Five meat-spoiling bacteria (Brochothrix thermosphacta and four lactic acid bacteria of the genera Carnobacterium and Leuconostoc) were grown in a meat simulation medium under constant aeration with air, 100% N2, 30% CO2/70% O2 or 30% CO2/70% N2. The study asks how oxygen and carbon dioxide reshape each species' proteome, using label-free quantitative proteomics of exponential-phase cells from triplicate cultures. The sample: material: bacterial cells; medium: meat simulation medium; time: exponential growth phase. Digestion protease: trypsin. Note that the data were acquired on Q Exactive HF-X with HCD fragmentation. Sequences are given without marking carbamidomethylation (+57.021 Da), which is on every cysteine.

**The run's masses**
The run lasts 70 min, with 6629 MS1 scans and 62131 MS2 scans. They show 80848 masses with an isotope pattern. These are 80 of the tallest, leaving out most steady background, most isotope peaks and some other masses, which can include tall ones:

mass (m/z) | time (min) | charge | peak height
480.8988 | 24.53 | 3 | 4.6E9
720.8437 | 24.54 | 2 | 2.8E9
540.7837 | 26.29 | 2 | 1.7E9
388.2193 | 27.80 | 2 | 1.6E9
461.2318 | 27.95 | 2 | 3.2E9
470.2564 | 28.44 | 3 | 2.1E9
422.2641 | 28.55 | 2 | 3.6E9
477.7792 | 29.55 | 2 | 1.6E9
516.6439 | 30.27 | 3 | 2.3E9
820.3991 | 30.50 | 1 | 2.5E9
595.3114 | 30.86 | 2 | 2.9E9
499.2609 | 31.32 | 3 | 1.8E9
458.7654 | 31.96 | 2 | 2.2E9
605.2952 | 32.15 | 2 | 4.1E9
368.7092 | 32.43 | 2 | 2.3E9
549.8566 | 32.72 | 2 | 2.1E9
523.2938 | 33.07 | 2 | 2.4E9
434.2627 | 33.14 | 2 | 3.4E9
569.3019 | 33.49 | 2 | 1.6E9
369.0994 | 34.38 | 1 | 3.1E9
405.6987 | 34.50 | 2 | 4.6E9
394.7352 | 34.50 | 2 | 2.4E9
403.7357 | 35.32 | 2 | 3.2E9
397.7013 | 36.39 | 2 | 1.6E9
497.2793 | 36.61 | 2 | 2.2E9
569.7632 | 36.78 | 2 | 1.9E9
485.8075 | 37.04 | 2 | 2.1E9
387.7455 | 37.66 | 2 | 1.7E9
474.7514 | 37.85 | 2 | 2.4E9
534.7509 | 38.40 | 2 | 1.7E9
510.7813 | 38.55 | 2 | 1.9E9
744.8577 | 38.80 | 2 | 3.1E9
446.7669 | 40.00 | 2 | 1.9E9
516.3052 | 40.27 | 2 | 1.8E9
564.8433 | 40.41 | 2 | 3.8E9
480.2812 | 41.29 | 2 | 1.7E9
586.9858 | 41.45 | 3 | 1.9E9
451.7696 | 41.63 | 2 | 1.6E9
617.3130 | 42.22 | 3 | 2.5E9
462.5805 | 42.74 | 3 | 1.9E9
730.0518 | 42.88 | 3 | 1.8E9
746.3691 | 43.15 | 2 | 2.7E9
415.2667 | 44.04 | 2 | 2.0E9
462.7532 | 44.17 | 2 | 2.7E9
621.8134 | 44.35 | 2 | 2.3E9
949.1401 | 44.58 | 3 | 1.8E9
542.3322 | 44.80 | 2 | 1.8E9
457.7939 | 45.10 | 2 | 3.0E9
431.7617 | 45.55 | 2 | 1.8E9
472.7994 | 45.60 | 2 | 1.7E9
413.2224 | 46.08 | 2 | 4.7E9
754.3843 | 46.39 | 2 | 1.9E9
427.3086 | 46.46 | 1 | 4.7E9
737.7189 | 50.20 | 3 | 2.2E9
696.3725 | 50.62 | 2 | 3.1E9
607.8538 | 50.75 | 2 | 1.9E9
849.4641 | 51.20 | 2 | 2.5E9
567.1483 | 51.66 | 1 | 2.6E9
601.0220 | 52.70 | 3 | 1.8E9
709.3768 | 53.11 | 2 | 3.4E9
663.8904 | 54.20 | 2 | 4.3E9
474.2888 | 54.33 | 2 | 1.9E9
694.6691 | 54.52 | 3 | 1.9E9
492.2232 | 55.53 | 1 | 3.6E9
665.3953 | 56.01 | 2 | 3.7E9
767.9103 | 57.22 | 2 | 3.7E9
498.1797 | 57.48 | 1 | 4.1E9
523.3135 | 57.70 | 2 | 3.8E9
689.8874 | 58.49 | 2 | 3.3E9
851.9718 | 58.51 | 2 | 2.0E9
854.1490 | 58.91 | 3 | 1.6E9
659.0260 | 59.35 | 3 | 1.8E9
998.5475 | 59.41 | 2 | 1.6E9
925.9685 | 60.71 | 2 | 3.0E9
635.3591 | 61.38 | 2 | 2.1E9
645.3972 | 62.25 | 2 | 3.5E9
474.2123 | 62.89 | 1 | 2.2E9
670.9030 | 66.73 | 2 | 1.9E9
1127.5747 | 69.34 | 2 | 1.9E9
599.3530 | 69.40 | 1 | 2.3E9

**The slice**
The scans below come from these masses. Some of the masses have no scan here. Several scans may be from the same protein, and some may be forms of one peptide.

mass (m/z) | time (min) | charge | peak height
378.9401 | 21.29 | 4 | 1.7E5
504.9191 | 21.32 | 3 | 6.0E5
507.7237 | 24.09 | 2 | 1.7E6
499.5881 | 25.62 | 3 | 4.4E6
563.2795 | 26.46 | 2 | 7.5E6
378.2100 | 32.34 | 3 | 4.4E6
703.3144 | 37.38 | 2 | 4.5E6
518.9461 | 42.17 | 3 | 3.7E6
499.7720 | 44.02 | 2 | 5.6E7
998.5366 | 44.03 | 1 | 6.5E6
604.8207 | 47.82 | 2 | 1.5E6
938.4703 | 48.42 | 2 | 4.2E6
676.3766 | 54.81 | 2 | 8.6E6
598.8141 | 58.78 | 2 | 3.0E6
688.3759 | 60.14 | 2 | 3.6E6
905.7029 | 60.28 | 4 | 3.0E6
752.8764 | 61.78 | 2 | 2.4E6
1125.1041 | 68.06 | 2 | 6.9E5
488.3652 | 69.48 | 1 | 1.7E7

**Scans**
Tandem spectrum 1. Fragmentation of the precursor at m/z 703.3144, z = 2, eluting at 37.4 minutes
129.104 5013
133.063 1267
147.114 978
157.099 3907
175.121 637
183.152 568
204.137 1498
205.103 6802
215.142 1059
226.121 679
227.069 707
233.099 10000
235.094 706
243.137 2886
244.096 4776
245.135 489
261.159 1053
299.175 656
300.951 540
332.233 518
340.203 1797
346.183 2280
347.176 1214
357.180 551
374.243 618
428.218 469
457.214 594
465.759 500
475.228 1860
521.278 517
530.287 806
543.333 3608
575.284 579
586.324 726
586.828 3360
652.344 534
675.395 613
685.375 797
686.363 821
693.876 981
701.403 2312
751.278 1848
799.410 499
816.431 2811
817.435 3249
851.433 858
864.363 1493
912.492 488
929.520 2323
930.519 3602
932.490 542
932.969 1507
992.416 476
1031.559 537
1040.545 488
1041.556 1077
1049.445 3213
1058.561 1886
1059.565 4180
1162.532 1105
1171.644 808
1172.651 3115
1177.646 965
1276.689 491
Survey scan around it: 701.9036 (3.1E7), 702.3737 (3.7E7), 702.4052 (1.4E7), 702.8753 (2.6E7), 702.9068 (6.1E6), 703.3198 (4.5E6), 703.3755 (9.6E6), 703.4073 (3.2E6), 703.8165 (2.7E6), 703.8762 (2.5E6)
Assignments: {"175.121": "y1 +R", "347.176": "y3 +GD", "751.278": "y6 +CED", "864.363": "y7 +L", "992.416": "y8 +Q", "1049.445": "y9 +G", "1162.532": "y10 +L", "244.096": "b2 +DQ", "357.180": "b3 +L", "227.069": "b2-NH3"}
First choice: DQLGQLCEDGDR, 0.90
Probably co-isolated: TMIELDGTPNKGK (2+), giving y1 147.114, y2 204.137, b2 233.099, y3 332.233, b3 346.183, b4 475.228, y5 543.333, y7 701.403, y8 816.431, y9 929.520, y10 1058.561, y11 1171.644

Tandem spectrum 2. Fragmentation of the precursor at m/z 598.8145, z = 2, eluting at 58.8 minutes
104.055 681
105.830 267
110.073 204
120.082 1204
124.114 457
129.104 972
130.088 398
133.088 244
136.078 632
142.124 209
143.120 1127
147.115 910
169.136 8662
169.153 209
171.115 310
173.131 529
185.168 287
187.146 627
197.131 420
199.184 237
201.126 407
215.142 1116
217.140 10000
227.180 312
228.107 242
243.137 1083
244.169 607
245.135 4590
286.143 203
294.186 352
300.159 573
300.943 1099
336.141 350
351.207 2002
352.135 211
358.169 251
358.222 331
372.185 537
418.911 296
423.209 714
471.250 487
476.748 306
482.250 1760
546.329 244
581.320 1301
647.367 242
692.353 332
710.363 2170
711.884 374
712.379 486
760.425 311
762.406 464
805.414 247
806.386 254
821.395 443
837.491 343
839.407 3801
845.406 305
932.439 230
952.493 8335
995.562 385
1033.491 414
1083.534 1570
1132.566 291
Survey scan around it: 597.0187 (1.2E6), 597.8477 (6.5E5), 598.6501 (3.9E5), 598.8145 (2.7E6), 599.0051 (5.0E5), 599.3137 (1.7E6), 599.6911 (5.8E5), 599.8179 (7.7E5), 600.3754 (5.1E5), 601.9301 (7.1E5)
Assignments: {"147.115": "y1 +K", "294.186": "y2 +F", "351.207": "y3 +G", "482.250": "y4 +M", "581.320": "y5 +V", "710.363": "y6 +E", "839.407": "y7 +E", "952.493": "y8 +L", "476.748": "y8²⁺", "1083.534": "y9 +M", "245.135": "b2 +LM", "358.222": "b3 +L", "129.104": "y1-H2O", "130.088": "y1-NH3", "692.353": "y6-H2O", "821.395": "y7-H2O", "217.140": "a2", "215.142": "internal LE-CO", "243.137": "internal LE", "336.141": "internal MGF", "471.250": "internal LEEV", "104.055": "immonium M", "120.082": "immonium F"}
First choice: LMLEEVMGFK, 0.99

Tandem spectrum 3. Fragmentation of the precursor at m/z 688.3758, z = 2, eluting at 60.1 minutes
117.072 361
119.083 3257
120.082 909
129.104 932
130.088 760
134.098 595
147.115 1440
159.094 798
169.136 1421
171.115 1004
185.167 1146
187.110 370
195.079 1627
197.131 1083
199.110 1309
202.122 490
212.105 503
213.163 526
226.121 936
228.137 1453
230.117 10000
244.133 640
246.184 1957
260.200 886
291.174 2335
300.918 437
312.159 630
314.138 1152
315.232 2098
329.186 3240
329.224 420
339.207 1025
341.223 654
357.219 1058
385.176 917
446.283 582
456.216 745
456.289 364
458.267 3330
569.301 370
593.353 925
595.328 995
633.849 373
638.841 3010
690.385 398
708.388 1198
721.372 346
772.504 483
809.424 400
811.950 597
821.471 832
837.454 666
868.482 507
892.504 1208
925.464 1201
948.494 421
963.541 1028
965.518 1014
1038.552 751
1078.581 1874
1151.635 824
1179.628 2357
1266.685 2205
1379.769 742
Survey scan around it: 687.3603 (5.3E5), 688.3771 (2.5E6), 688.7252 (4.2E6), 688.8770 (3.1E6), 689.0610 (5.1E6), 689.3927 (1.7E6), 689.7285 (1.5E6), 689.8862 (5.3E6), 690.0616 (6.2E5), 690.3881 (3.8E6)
Assignments: {"147.115": "y1 +K", "260.200": "y2 +L", "446.283": "y3 +W", "593.353": "y4 +F", "708.388": "y5 +D", "821.471": "y6 +I", "892.504": "y7 +A", "963.541": "y8 +A", "1078.581": "y9 +D", "1179.628": "y10 +T", "638.841": "y11²⁺ +P", "197.131": "b2 +VP", "129.104": "y1-H2O", "130.088": "y1-NH3", "169.136": "a2", "314.138": "internal PTD", "385.176": "internal PTDA", "456.216": "internal PTDAA", "569.301": "internal PTDAAI", "120.082": "immonium F", "159.094": "immonium W"}
First choice: VPTDAAIDFWLK, 0.99
Probably co-isolated: TQVIGSVISTLQELHPDVK (3+), giving b2 230.117, y2 246.184, b3 329.186, y4 458.267, y5 595.328, y7 837.454, y8 965.518, y11 1266.685, y12 1379.769

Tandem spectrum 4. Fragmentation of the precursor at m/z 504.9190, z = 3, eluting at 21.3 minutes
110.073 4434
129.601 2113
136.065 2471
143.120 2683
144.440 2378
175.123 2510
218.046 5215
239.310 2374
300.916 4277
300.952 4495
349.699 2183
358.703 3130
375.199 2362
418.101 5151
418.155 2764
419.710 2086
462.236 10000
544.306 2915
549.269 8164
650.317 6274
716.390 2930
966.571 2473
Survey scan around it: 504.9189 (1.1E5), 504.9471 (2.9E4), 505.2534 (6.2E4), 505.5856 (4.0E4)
Assignments: {"175.123": "y1 +R", "375.199": "y3 +AE", "462.236": "y4 +S", "549.269": "y5 +S", "650.317": "y6 +T", "544.306": "b5", "716.390": "b7 +TA", "358.703": "b7²⁺", "143.120": "a2", "110.073": "immonium H"}
First choice: GIHHVTAM[+15.9949]TSSAER, 0.90

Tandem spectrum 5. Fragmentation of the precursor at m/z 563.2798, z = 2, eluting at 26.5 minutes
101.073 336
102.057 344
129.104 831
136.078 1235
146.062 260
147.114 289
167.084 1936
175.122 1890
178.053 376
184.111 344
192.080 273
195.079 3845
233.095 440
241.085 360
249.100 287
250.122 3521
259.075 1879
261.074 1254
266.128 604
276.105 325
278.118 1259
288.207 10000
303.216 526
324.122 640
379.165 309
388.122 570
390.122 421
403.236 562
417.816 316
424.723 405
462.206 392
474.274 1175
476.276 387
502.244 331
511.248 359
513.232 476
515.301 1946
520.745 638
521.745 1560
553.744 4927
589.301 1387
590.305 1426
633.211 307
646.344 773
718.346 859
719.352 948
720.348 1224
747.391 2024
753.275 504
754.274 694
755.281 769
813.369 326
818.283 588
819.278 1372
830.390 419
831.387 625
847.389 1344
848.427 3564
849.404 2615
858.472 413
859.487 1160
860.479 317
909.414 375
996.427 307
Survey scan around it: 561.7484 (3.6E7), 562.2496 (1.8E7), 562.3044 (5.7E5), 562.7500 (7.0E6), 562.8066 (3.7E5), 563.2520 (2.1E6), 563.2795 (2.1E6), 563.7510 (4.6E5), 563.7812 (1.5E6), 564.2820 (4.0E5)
Assignments: {"147.114": "y1 +K", "303.216": "y2 +R", "515.301": "y4 +PD", "646.344": "y5 +M", "747.391": "y6 +T", "848.427": "y7 +T", "424.723": "y7²⁺", "278.118": "b2 +NY", "379.165": "b3 +T", "129.104": "y1-H2O", "462.206": "b4-H2O", "250.122": "a2", "136.078": "immonium Y"}
First choice: NYTTMPDRK, 0.99

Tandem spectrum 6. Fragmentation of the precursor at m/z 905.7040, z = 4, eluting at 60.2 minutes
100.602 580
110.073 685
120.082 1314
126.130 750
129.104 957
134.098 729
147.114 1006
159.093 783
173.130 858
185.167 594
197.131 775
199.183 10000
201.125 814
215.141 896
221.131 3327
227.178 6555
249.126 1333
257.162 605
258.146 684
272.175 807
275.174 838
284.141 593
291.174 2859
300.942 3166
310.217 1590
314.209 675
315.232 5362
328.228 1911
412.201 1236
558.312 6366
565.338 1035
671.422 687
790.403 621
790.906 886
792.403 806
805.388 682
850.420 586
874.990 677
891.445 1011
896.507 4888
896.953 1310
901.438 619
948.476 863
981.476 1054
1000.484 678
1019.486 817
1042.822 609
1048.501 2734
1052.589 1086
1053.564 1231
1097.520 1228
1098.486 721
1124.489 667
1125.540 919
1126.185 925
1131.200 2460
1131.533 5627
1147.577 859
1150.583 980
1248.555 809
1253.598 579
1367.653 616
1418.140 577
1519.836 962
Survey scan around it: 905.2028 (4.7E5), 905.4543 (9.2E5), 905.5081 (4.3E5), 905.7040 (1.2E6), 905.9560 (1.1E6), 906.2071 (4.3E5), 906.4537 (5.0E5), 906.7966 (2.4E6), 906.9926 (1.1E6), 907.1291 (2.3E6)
Assignments: {"147.114": "y1 +K", "275.174": "y2 +Q", "558.312": "y4 +PW", "896.507": "y8", "1052.589": "y10 +GV", "790.403": "y14²⁺", "891.445": "y16²⁺ +SD", "1019.486": "y26³⁺", "1048.501": "y27³⁺ +S", "1097.520": "y28³⁺ +F", "1131.200": "y29³⁺ +T", "227.178": "b2 +IL", "328.228": "b3 +T", "129.104": "y1-H2O", "257.162": "y2-H2O", "258.146": "y2-NH3", "310.217": "b3-H2O", "199.183": "a2", "173.130": "internal IS-CO", "197.131": "internal VP", "201.125": "internal IS", "215.141": "internal LT", "221.131": "internal TF-CO", "249.126": "internal TF", "284.141": "internal PW", "314.209": "internal LIS", "412.201": "internal PWQ", "110.073": "immonium H", "120.082": "immonium F", "159.093": "immonium W", "790.906": "y14²⁺ M+1", "1131.533": "y29³⁺ M+1"}
First choice: ILTFSDFDDQHYQLISDEFNHGVPAGIPWQK isolated at M+2, 0.55; alternatively ILTFSDFDDQHYQLISDEFN[+0.9840]HGVPAGIPWQK isolated at M+1, 0.25
Deamidation and a 13C precursor both add about 1 Da.

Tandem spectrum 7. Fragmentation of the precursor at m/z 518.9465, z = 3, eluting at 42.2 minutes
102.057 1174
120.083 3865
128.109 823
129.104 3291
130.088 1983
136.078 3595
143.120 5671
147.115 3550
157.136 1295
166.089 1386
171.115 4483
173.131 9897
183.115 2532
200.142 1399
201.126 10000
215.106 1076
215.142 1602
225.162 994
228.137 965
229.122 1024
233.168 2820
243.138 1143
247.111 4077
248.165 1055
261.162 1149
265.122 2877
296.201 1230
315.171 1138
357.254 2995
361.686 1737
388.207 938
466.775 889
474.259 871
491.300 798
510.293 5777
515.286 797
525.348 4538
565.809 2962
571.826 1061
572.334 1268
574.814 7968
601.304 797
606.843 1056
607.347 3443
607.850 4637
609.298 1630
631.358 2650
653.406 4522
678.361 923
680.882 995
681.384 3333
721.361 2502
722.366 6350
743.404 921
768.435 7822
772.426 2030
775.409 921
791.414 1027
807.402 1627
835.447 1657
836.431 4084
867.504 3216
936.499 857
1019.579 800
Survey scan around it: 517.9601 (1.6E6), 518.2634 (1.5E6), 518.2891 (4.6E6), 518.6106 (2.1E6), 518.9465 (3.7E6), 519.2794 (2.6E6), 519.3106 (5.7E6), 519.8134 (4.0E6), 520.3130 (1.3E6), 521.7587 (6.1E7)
Assignments: {"147.115": "y1 +K", "248.165": "y2 +T", "466.775": "y8²⁺", "1019.579": "y9 +S", "510.293": "y9²⁺", "574.814": "y10²⁺ +E", "631.358": "y11²⁺ +I", "129.104": "y1-H2O", "130.088": "y1-NH3", "565.809": "y10-H2O²⁺", "102.057": "a1", "265.122": "a2", "120.083": "immonium F", "136.078": "immonium Y"}
First choice: EYIESAVRPFNTK isolated at M+1, 0.99

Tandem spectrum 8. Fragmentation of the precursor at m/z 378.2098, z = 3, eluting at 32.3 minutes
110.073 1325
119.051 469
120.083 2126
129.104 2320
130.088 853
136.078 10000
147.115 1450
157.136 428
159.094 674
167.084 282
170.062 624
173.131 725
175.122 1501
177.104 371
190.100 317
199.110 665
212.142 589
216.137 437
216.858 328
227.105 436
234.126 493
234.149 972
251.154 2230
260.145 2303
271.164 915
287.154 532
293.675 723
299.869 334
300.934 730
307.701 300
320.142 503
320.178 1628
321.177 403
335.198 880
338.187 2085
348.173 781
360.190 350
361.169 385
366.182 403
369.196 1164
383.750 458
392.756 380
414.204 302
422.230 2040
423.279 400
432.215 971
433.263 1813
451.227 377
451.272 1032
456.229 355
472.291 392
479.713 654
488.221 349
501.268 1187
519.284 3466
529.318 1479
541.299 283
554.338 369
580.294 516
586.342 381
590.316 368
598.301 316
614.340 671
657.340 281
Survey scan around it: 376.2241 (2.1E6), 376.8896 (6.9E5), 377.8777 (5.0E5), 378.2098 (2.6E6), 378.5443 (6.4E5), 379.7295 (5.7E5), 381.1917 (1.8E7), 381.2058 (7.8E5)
Assignments: {"147.115": "y1 +K", "234.149": "y2 +S", "335.198": "y3 +T", "422.230": "y4 +S", "519.284": "y5 +P", "260.145": "y5²⁺", "251.154": "b2 +LH", "338.187": "b3 +S", "451.272": "b4 +L", "614.340": "b5 +Y", "129.104": "y1-H2O", "130.088": "y1-NH3", "216.137": "y2-H2O", "159.094": "y3-H2O²⁺", "501.268": "y5-H2O", "320.178": "b3-H2O", "433.263": "b4-H2O", "423.279": "a4", "586.342": "a5", "110.073": "immonium H", "136.078": "immonium Y"}
First choice: LHSLYPSTSK, 0.99

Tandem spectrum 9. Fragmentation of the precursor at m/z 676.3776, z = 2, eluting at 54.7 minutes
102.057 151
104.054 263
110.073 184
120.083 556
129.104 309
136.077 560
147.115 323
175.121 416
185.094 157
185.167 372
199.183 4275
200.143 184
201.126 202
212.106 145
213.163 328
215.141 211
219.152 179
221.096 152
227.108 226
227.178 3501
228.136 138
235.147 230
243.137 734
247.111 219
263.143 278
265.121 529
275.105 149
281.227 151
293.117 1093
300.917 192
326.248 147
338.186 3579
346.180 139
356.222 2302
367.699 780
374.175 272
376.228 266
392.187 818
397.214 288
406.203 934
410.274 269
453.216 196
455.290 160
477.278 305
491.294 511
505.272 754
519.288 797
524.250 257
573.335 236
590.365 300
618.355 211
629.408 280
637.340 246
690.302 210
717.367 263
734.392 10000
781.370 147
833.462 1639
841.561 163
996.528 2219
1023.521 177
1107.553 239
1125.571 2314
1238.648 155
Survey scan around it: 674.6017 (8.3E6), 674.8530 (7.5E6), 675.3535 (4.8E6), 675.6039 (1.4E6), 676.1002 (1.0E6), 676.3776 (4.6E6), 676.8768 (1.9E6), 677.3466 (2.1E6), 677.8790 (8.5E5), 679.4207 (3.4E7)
Assignments: {"175.121": "y1 +R", "338.186": "y2 +Y", "453.216": "y3 +D", "524.250": "y4 +A", "637.340": "y5 +L", "734.392": "y6 +P", "367.699": "y6²⁺", "833.462": "y7 +V", "996.528": "y8 +Y", "1125.571": "y9 +E", "1238.648": "y10 +L", "227.178": "b2 +LL", "356.222": "b3 +E", "519.288": "b4 +Y", "618.355": "b5 +V", "717.367": "y6-NH3", "1107.553": "y9-H2O", "199.183": "a2", "491.294": "a4", "590.365": "a5", "215.141": "internal LE-CO", "235.147": "internal YV-CO", "243.137": "internal LE", "263.143": "internal YV", "265.121": "internal EY-CO", "275.105": "internal EY-H2O", "293.117": "internal EY", "374.175": "internal EYV-H2O", "392.187": "internal EYV", "397.214": "internal PLAD", "406.203": "internal LEY", "505.272": "internal LEYV", "102.057": "immonium E", "136.077": "immonium Y"}
First choice: LLEYVPLADYR, 0.99

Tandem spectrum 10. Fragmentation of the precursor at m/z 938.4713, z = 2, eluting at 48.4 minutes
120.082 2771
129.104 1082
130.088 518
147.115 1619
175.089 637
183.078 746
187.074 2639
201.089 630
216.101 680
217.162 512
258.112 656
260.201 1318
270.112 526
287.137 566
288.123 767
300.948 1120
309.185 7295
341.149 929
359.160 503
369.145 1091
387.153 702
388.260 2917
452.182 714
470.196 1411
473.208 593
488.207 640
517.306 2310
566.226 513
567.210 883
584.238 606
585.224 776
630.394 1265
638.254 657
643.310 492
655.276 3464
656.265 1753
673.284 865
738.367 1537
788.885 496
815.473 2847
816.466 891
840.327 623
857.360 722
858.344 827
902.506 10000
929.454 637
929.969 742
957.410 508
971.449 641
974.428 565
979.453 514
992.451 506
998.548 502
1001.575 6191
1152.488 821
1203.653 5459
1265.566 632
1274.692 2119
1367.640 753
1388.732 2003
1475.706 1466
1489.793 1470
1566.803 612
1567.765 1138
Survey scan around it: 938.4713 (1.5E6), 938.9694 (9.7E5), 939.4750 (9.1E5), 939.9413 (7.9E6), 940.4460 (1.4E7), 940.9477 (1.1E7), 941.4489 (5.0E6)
Assignments: none
First choice: not identified

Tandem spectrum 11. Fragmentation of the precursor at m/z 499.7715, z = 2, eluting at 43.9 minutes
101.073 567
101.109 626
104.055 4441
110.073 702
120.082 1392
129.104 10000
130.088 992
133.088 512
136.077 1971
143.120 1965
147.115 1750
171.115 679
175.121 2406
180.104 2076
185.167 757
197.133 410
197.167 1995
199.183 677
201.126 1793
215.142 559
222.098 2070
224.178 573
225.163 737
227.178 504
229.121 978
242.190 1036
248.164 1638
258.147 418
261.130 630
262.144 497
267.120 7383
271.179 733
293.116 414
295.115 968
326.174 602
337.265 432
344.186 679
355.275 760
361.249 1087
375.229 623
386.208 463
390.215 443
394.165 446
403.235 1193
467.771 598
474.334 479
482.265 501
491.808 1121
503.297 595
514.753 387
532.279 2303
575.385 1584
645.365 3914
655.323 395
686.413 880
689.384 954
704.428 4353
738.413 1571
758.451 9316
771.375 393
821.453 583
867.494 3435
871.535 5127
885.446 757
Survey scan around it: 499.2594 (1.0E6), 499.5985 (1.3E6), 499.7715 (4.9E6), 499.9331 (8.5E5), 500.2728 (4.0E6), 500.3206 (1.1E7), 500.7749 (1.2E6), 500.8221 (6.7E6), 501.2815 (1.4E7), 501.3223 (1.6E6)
Assignments: {"147.115": "y1 +K", "262.144": "y2 +D", "375.229": "y3 +L", "738.413": "y6 +YSI", "885.446": "y7 +M[+15.9949]", "261.130": "b2 +IM[+15.9949]", "129.104": "y1-H2O", "130.088": "y1-NH3", "821.453": "y7-CH4SO", "467.771": "parent-CH4SO²⁺", "101.109": "immonium K", "104.055": "immonium M", "136.077": "immonium Y"}
First choice: IM[+15.9949]YSILDK, 0.90
Probably co-isolated: KLLIEIDR (2+), giving y1 175.121, b2 242.190, b3 355.275, y3 403.235, y4 532.279, y5 645.365, y6 758.451, y7 871.535

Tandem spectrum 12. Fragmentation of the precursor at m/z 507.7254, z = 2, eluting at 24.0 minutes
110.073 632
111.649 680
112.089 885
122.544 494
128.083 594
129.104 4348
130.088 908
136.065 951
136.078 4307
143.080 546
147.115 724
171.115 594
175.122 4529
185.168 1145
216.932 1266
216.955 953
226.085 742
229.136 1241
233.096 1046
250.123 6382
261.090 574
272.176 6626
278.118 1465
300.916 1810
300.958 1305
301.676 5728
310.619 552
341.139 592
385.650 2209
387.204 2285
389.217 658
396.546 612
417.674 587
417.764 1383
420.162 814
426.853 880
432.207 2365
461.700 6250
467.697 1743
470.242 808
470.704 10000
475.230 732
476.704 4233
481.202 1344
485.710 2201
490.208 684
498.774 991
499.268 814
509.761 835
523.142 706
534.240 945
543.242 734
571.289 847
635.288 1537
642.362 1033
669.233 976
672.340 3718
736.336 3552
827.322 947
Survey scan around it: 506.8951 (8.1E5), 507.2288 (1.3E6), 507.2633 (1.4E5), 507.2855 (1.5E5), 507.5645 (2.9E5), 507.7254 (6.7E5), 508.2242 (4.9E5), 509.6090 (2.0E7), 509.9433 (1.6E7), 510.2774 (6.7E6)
Assignments: {"175.122": "y1 +R", "387.204": "y3 +PD", "534.240": "y4 +M[+15.9949]", "635.288": "y5 +T", "736.336": "y6 +T", "278.118": "b2 +NY", "470.242": "y4-CH4SO", "571.289": "y5-CH4SO", "672.340": "y6-CH4SO", "261.090": "b2-NH3", "250.123": "a2", "475.230": "parent-CH4SO²⁺", "112.089": "immonium R-NH3", "136.078": "immonium Y"}
First choice: NYTTM[+15.9949]PDR isolated at M+1, 0.90

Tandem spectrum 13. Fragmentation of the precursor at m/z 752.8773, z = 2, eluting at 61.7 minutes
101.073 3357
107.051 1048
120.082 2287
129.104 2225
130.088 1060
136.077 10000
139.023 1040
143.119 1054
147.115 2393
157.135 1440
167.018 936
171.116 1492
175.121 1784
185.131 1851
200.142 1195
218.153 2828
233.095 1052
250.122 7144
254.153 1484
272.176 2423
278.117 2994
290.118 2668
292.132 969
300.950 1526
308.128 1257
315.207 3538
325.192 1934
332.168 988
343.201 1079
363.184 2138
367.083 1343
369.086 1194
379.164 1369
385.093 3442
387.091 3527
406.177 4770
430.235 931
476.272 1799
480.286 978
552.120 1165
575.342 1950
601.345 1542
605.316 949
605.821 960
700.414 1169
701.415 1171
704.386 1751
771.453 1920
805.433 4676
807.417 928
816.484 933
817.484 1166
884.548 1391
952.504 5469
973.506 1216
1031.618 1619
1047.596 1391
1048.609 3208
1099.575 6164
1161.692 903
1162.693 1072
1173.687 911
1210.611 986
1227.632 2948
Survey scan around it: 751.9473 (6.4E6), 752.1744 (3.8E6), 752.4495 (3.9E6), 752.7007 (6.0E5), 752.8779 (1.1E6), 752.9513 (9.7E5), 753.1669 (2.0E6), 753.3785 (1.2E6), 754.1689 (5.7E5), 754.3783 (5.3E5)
Assignments: {"175.121": "y1 +R", "363.184": "y3 +GM", "476.272": "y4 +L", "575.342": "y5 +V", "704.386": "y6 +E", "805.433": "y7 +T", "952.504": "y8 +F", "1099.575": "y9 +F", "1227.632": "y10 +Q", "278.117": "b2 +NY", "406.177": "b3 +Q", "1210.611": "y10-NH3", "605.316": "y10-H2O²⁺", "250.122": "a2", "143.119": "internal LG-CO", "171.116": "internal LG", "292.132": "internal YQ", "101.073": "immonium Q", "120.082": "immonium F", "136.077": "immonium Y", "605.821": "y10-H2O²⁺ M+1"}
First choice: NYQFFTEVLGMR, 0.99

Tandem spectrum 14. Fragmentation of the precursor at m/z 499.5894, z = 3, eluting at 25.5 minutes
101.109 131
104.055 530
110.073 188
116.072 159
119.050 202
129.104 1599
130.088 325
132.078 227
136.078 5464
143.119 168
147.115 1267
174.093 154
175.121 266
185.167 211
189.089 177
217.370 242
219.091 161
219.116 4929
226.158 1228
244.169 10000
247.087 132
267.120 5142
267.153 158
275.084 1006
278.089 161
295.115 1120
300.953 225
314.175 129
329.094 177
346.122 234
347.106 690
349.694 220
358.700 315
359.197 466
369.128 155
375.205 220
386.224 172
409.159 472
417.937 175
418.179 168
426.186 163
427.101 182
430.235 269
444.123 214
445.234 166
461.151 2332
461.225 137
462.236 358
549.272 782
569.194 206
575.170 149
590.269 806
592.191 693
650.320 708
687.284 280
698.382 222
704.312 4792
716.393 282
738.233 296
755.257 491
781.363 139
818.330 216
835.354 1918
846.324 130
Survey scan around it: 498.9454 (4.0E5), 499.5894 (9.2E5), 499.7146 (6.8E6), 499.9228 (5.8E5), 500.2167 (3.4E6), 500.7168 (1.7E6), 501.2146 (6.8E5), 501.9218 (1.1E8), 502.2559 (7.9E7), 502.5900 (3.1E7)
Against scan 4, the neutral mass is about 15.99 Da lighter. The peaks in common include that scan's b7, b7²⁺, y1, y3, y4, y5 and y6.
Assignments: {"175.121": "y1 +R", "375.205": "y3 +AE", "462.236": "y4 +S", "549.272": "y5 +S", "650.320": "y6 +T", "781.363": "y7 +M", "445.234": "b4", "716.393": "b7 +VTA", "358.700": "b7²⁺", "314.175": "b6-H2O²⁺", "698.382": "b7-H2O", "349.694": "b7-H2O²⁺", "143.119": "a2", "104.055": "immonium M", "110.073": "immonium H"}
First choice: GIHHVTAMTSSAER, 0.90
Probably co-isolated: YMNCADPK (2+), giving y1 147.115, y2 244.169, b2 295.115, y3 359.197, b3 409.159, y4 430.235, b4 569.194, y5 590.269, y6 704.312, b6 755.257, y7 835.354

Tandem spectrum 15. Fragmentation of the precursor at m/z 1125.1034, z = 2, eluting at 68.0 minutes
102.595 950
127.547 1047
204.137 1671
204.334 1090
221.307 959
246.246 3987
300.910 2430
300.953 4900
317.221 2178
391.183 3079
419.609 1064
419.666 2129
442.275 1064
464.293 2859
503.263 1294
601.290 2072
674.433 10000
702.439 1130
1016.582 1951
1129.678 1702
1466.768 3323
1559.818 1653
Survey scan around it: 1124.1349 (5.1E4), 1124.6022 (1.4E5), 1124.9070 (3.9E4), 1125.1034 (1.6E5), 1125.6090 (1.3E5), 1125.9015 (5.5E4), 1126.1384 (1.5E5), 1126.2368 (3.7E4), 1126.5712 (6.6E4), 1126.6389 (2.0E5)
Assignments: {"204.137": "y2 +GK", "317.221": "y3 +L", "464.293": "y4 +F", "674.433": "y6 +PL", "1016.582": "y9 +ENV", "1129.678": "y10 +I", "391.183": "b3 +WFG", "601.290": "b5-NH3"}
First choice: WFGLNASDVEIENVPLFLGK isolated at M+1, 0.90

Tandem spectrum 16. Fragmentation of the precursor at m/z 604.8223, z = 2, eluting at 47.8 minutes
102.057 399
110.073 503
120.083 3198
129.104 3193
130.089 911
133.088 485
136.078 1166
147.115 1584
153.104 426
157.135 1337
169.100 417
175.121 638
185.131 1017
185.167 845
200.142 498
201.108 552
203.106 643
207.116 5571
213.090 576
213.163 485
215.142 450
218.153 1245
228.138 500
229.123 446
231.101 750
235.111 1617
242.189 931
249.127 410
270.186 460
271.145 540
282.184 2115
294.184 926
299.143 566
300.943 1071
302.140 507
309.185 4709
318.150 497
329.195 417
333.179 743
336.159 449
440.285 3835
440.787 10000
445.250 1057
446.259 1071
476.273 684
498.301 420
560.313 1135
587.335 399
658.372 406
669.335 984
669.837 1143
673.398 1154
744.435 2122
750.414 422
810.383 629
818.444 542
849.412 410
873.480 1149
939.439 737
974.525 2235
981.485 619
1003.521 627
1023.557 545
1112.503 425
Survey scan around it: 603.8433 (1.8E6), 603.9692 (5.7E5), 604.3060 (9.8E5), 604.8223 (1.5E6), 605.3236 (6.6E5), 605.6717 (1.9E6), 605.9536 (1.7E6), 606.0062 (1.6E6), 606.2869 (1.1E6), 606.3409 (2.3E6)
Assignments: {"147.115": "y1 +K", "218.153": "y2 +A", "333.179": "y3 +D", "560.313": "y5 +NL", "673.398": "y6 +L", "744.435": "y7 +A", "873.480": "y8 +E", "974.525": "y9 +T", "235.111": "b2 +SF", "336.159": "b3 +T", "129.104": "y1-H2O", "130.089": "y1-NH3", "200.142": "y2-H2O", "318.150": "b3-H2O", "207.116": "a2", "302.140": "internal TEA", "102.057": "immonium E", "120.083": "immonium F"}
First choice: SFTEALNLDAK, 0.99

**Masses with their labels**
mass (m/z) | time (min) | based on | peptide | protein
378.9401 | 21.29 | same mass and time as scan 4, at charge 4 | GIHHVTAM[+15.9949]TSSAER | Ring-cleaving dioxygenase (A0AAW9JY90)
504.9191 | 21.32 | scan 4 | GIHHVTAM[+15.9949]TSSAER | Ring-cleaving dioxygenase (A0AAW9JY90)
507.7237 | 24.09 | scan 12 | NYTTM[+15.9949]PDR isolated at M+1 | kup
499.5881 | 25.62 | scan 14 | GIHHVTAMTSSAER | Ring-cleaving dioxygenase (A0AAW9JY90)
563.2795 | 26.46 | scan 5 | NYTTMPDRK | kup
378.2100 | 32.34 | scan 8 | LHSLYPSTSK | kup
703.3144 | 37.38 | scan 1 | DQLGQLCEDGDR | kup
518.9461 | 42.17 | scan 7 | EYIESAVRPFNTK isolated at M+1 | Ring-cleaving dioxygenase (A0AAW9JY90)
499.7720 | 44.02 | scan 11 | IM[+15.9949]YSILDK | kup
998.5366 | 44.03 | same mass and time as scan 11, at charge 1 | IM[+15.9949]YSILDK | kup
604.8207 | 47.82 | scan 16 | SFTEALNLDAK | EAL domain-containing protein (A0AAW9KAH5)
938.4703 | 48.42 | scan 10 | unknown | -
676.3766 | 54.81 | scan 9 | LLEYVPLADYR | kup
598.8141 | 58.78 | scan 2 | LMLEEVMGFK | Ring-cleaving dioxygenase (A0AAW9JY90)
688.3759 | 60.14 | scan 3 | VPTDAAIDFWLK | Ring-cleaving dioxygenase (A0AAW9JY90)
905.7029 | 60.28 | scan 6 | ILTFSDFDDQHYQLISDEFNHGVPAGIPWQK isolated at M+2 (uncertain) | Ring-cleaving dioxygenase (A0AAW9JY90)
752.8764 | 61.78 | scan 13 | NYQFFTEVLGMR | Ring-cleaving dioxygenase (A0AAW9JY90)
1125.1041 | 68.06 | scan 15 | WFGLNASDVEIENVPLFLGK isolated at M+1 | kup
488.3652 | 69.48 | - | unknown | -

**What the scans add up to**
- Scans 1, 5, 8, 9, 11, 12 and 15: 7 peptides of Probable potassium transport system protein Kup (kup, A0AAW9JWQ3). These scans cover residues 339-348, 463-485, 508-515, 588-596 and 639-658 of its 669 residues.
- Scans 2, 3, 4, 6, 7, 13 and 14: 6 peptides of Ring-cleaving dioxygenase (RAK27_01430, A0AAW9JY90). These scans cover residues 6-31, 85-96, 116-146, 173-182 and 303-315 of its 318 residues.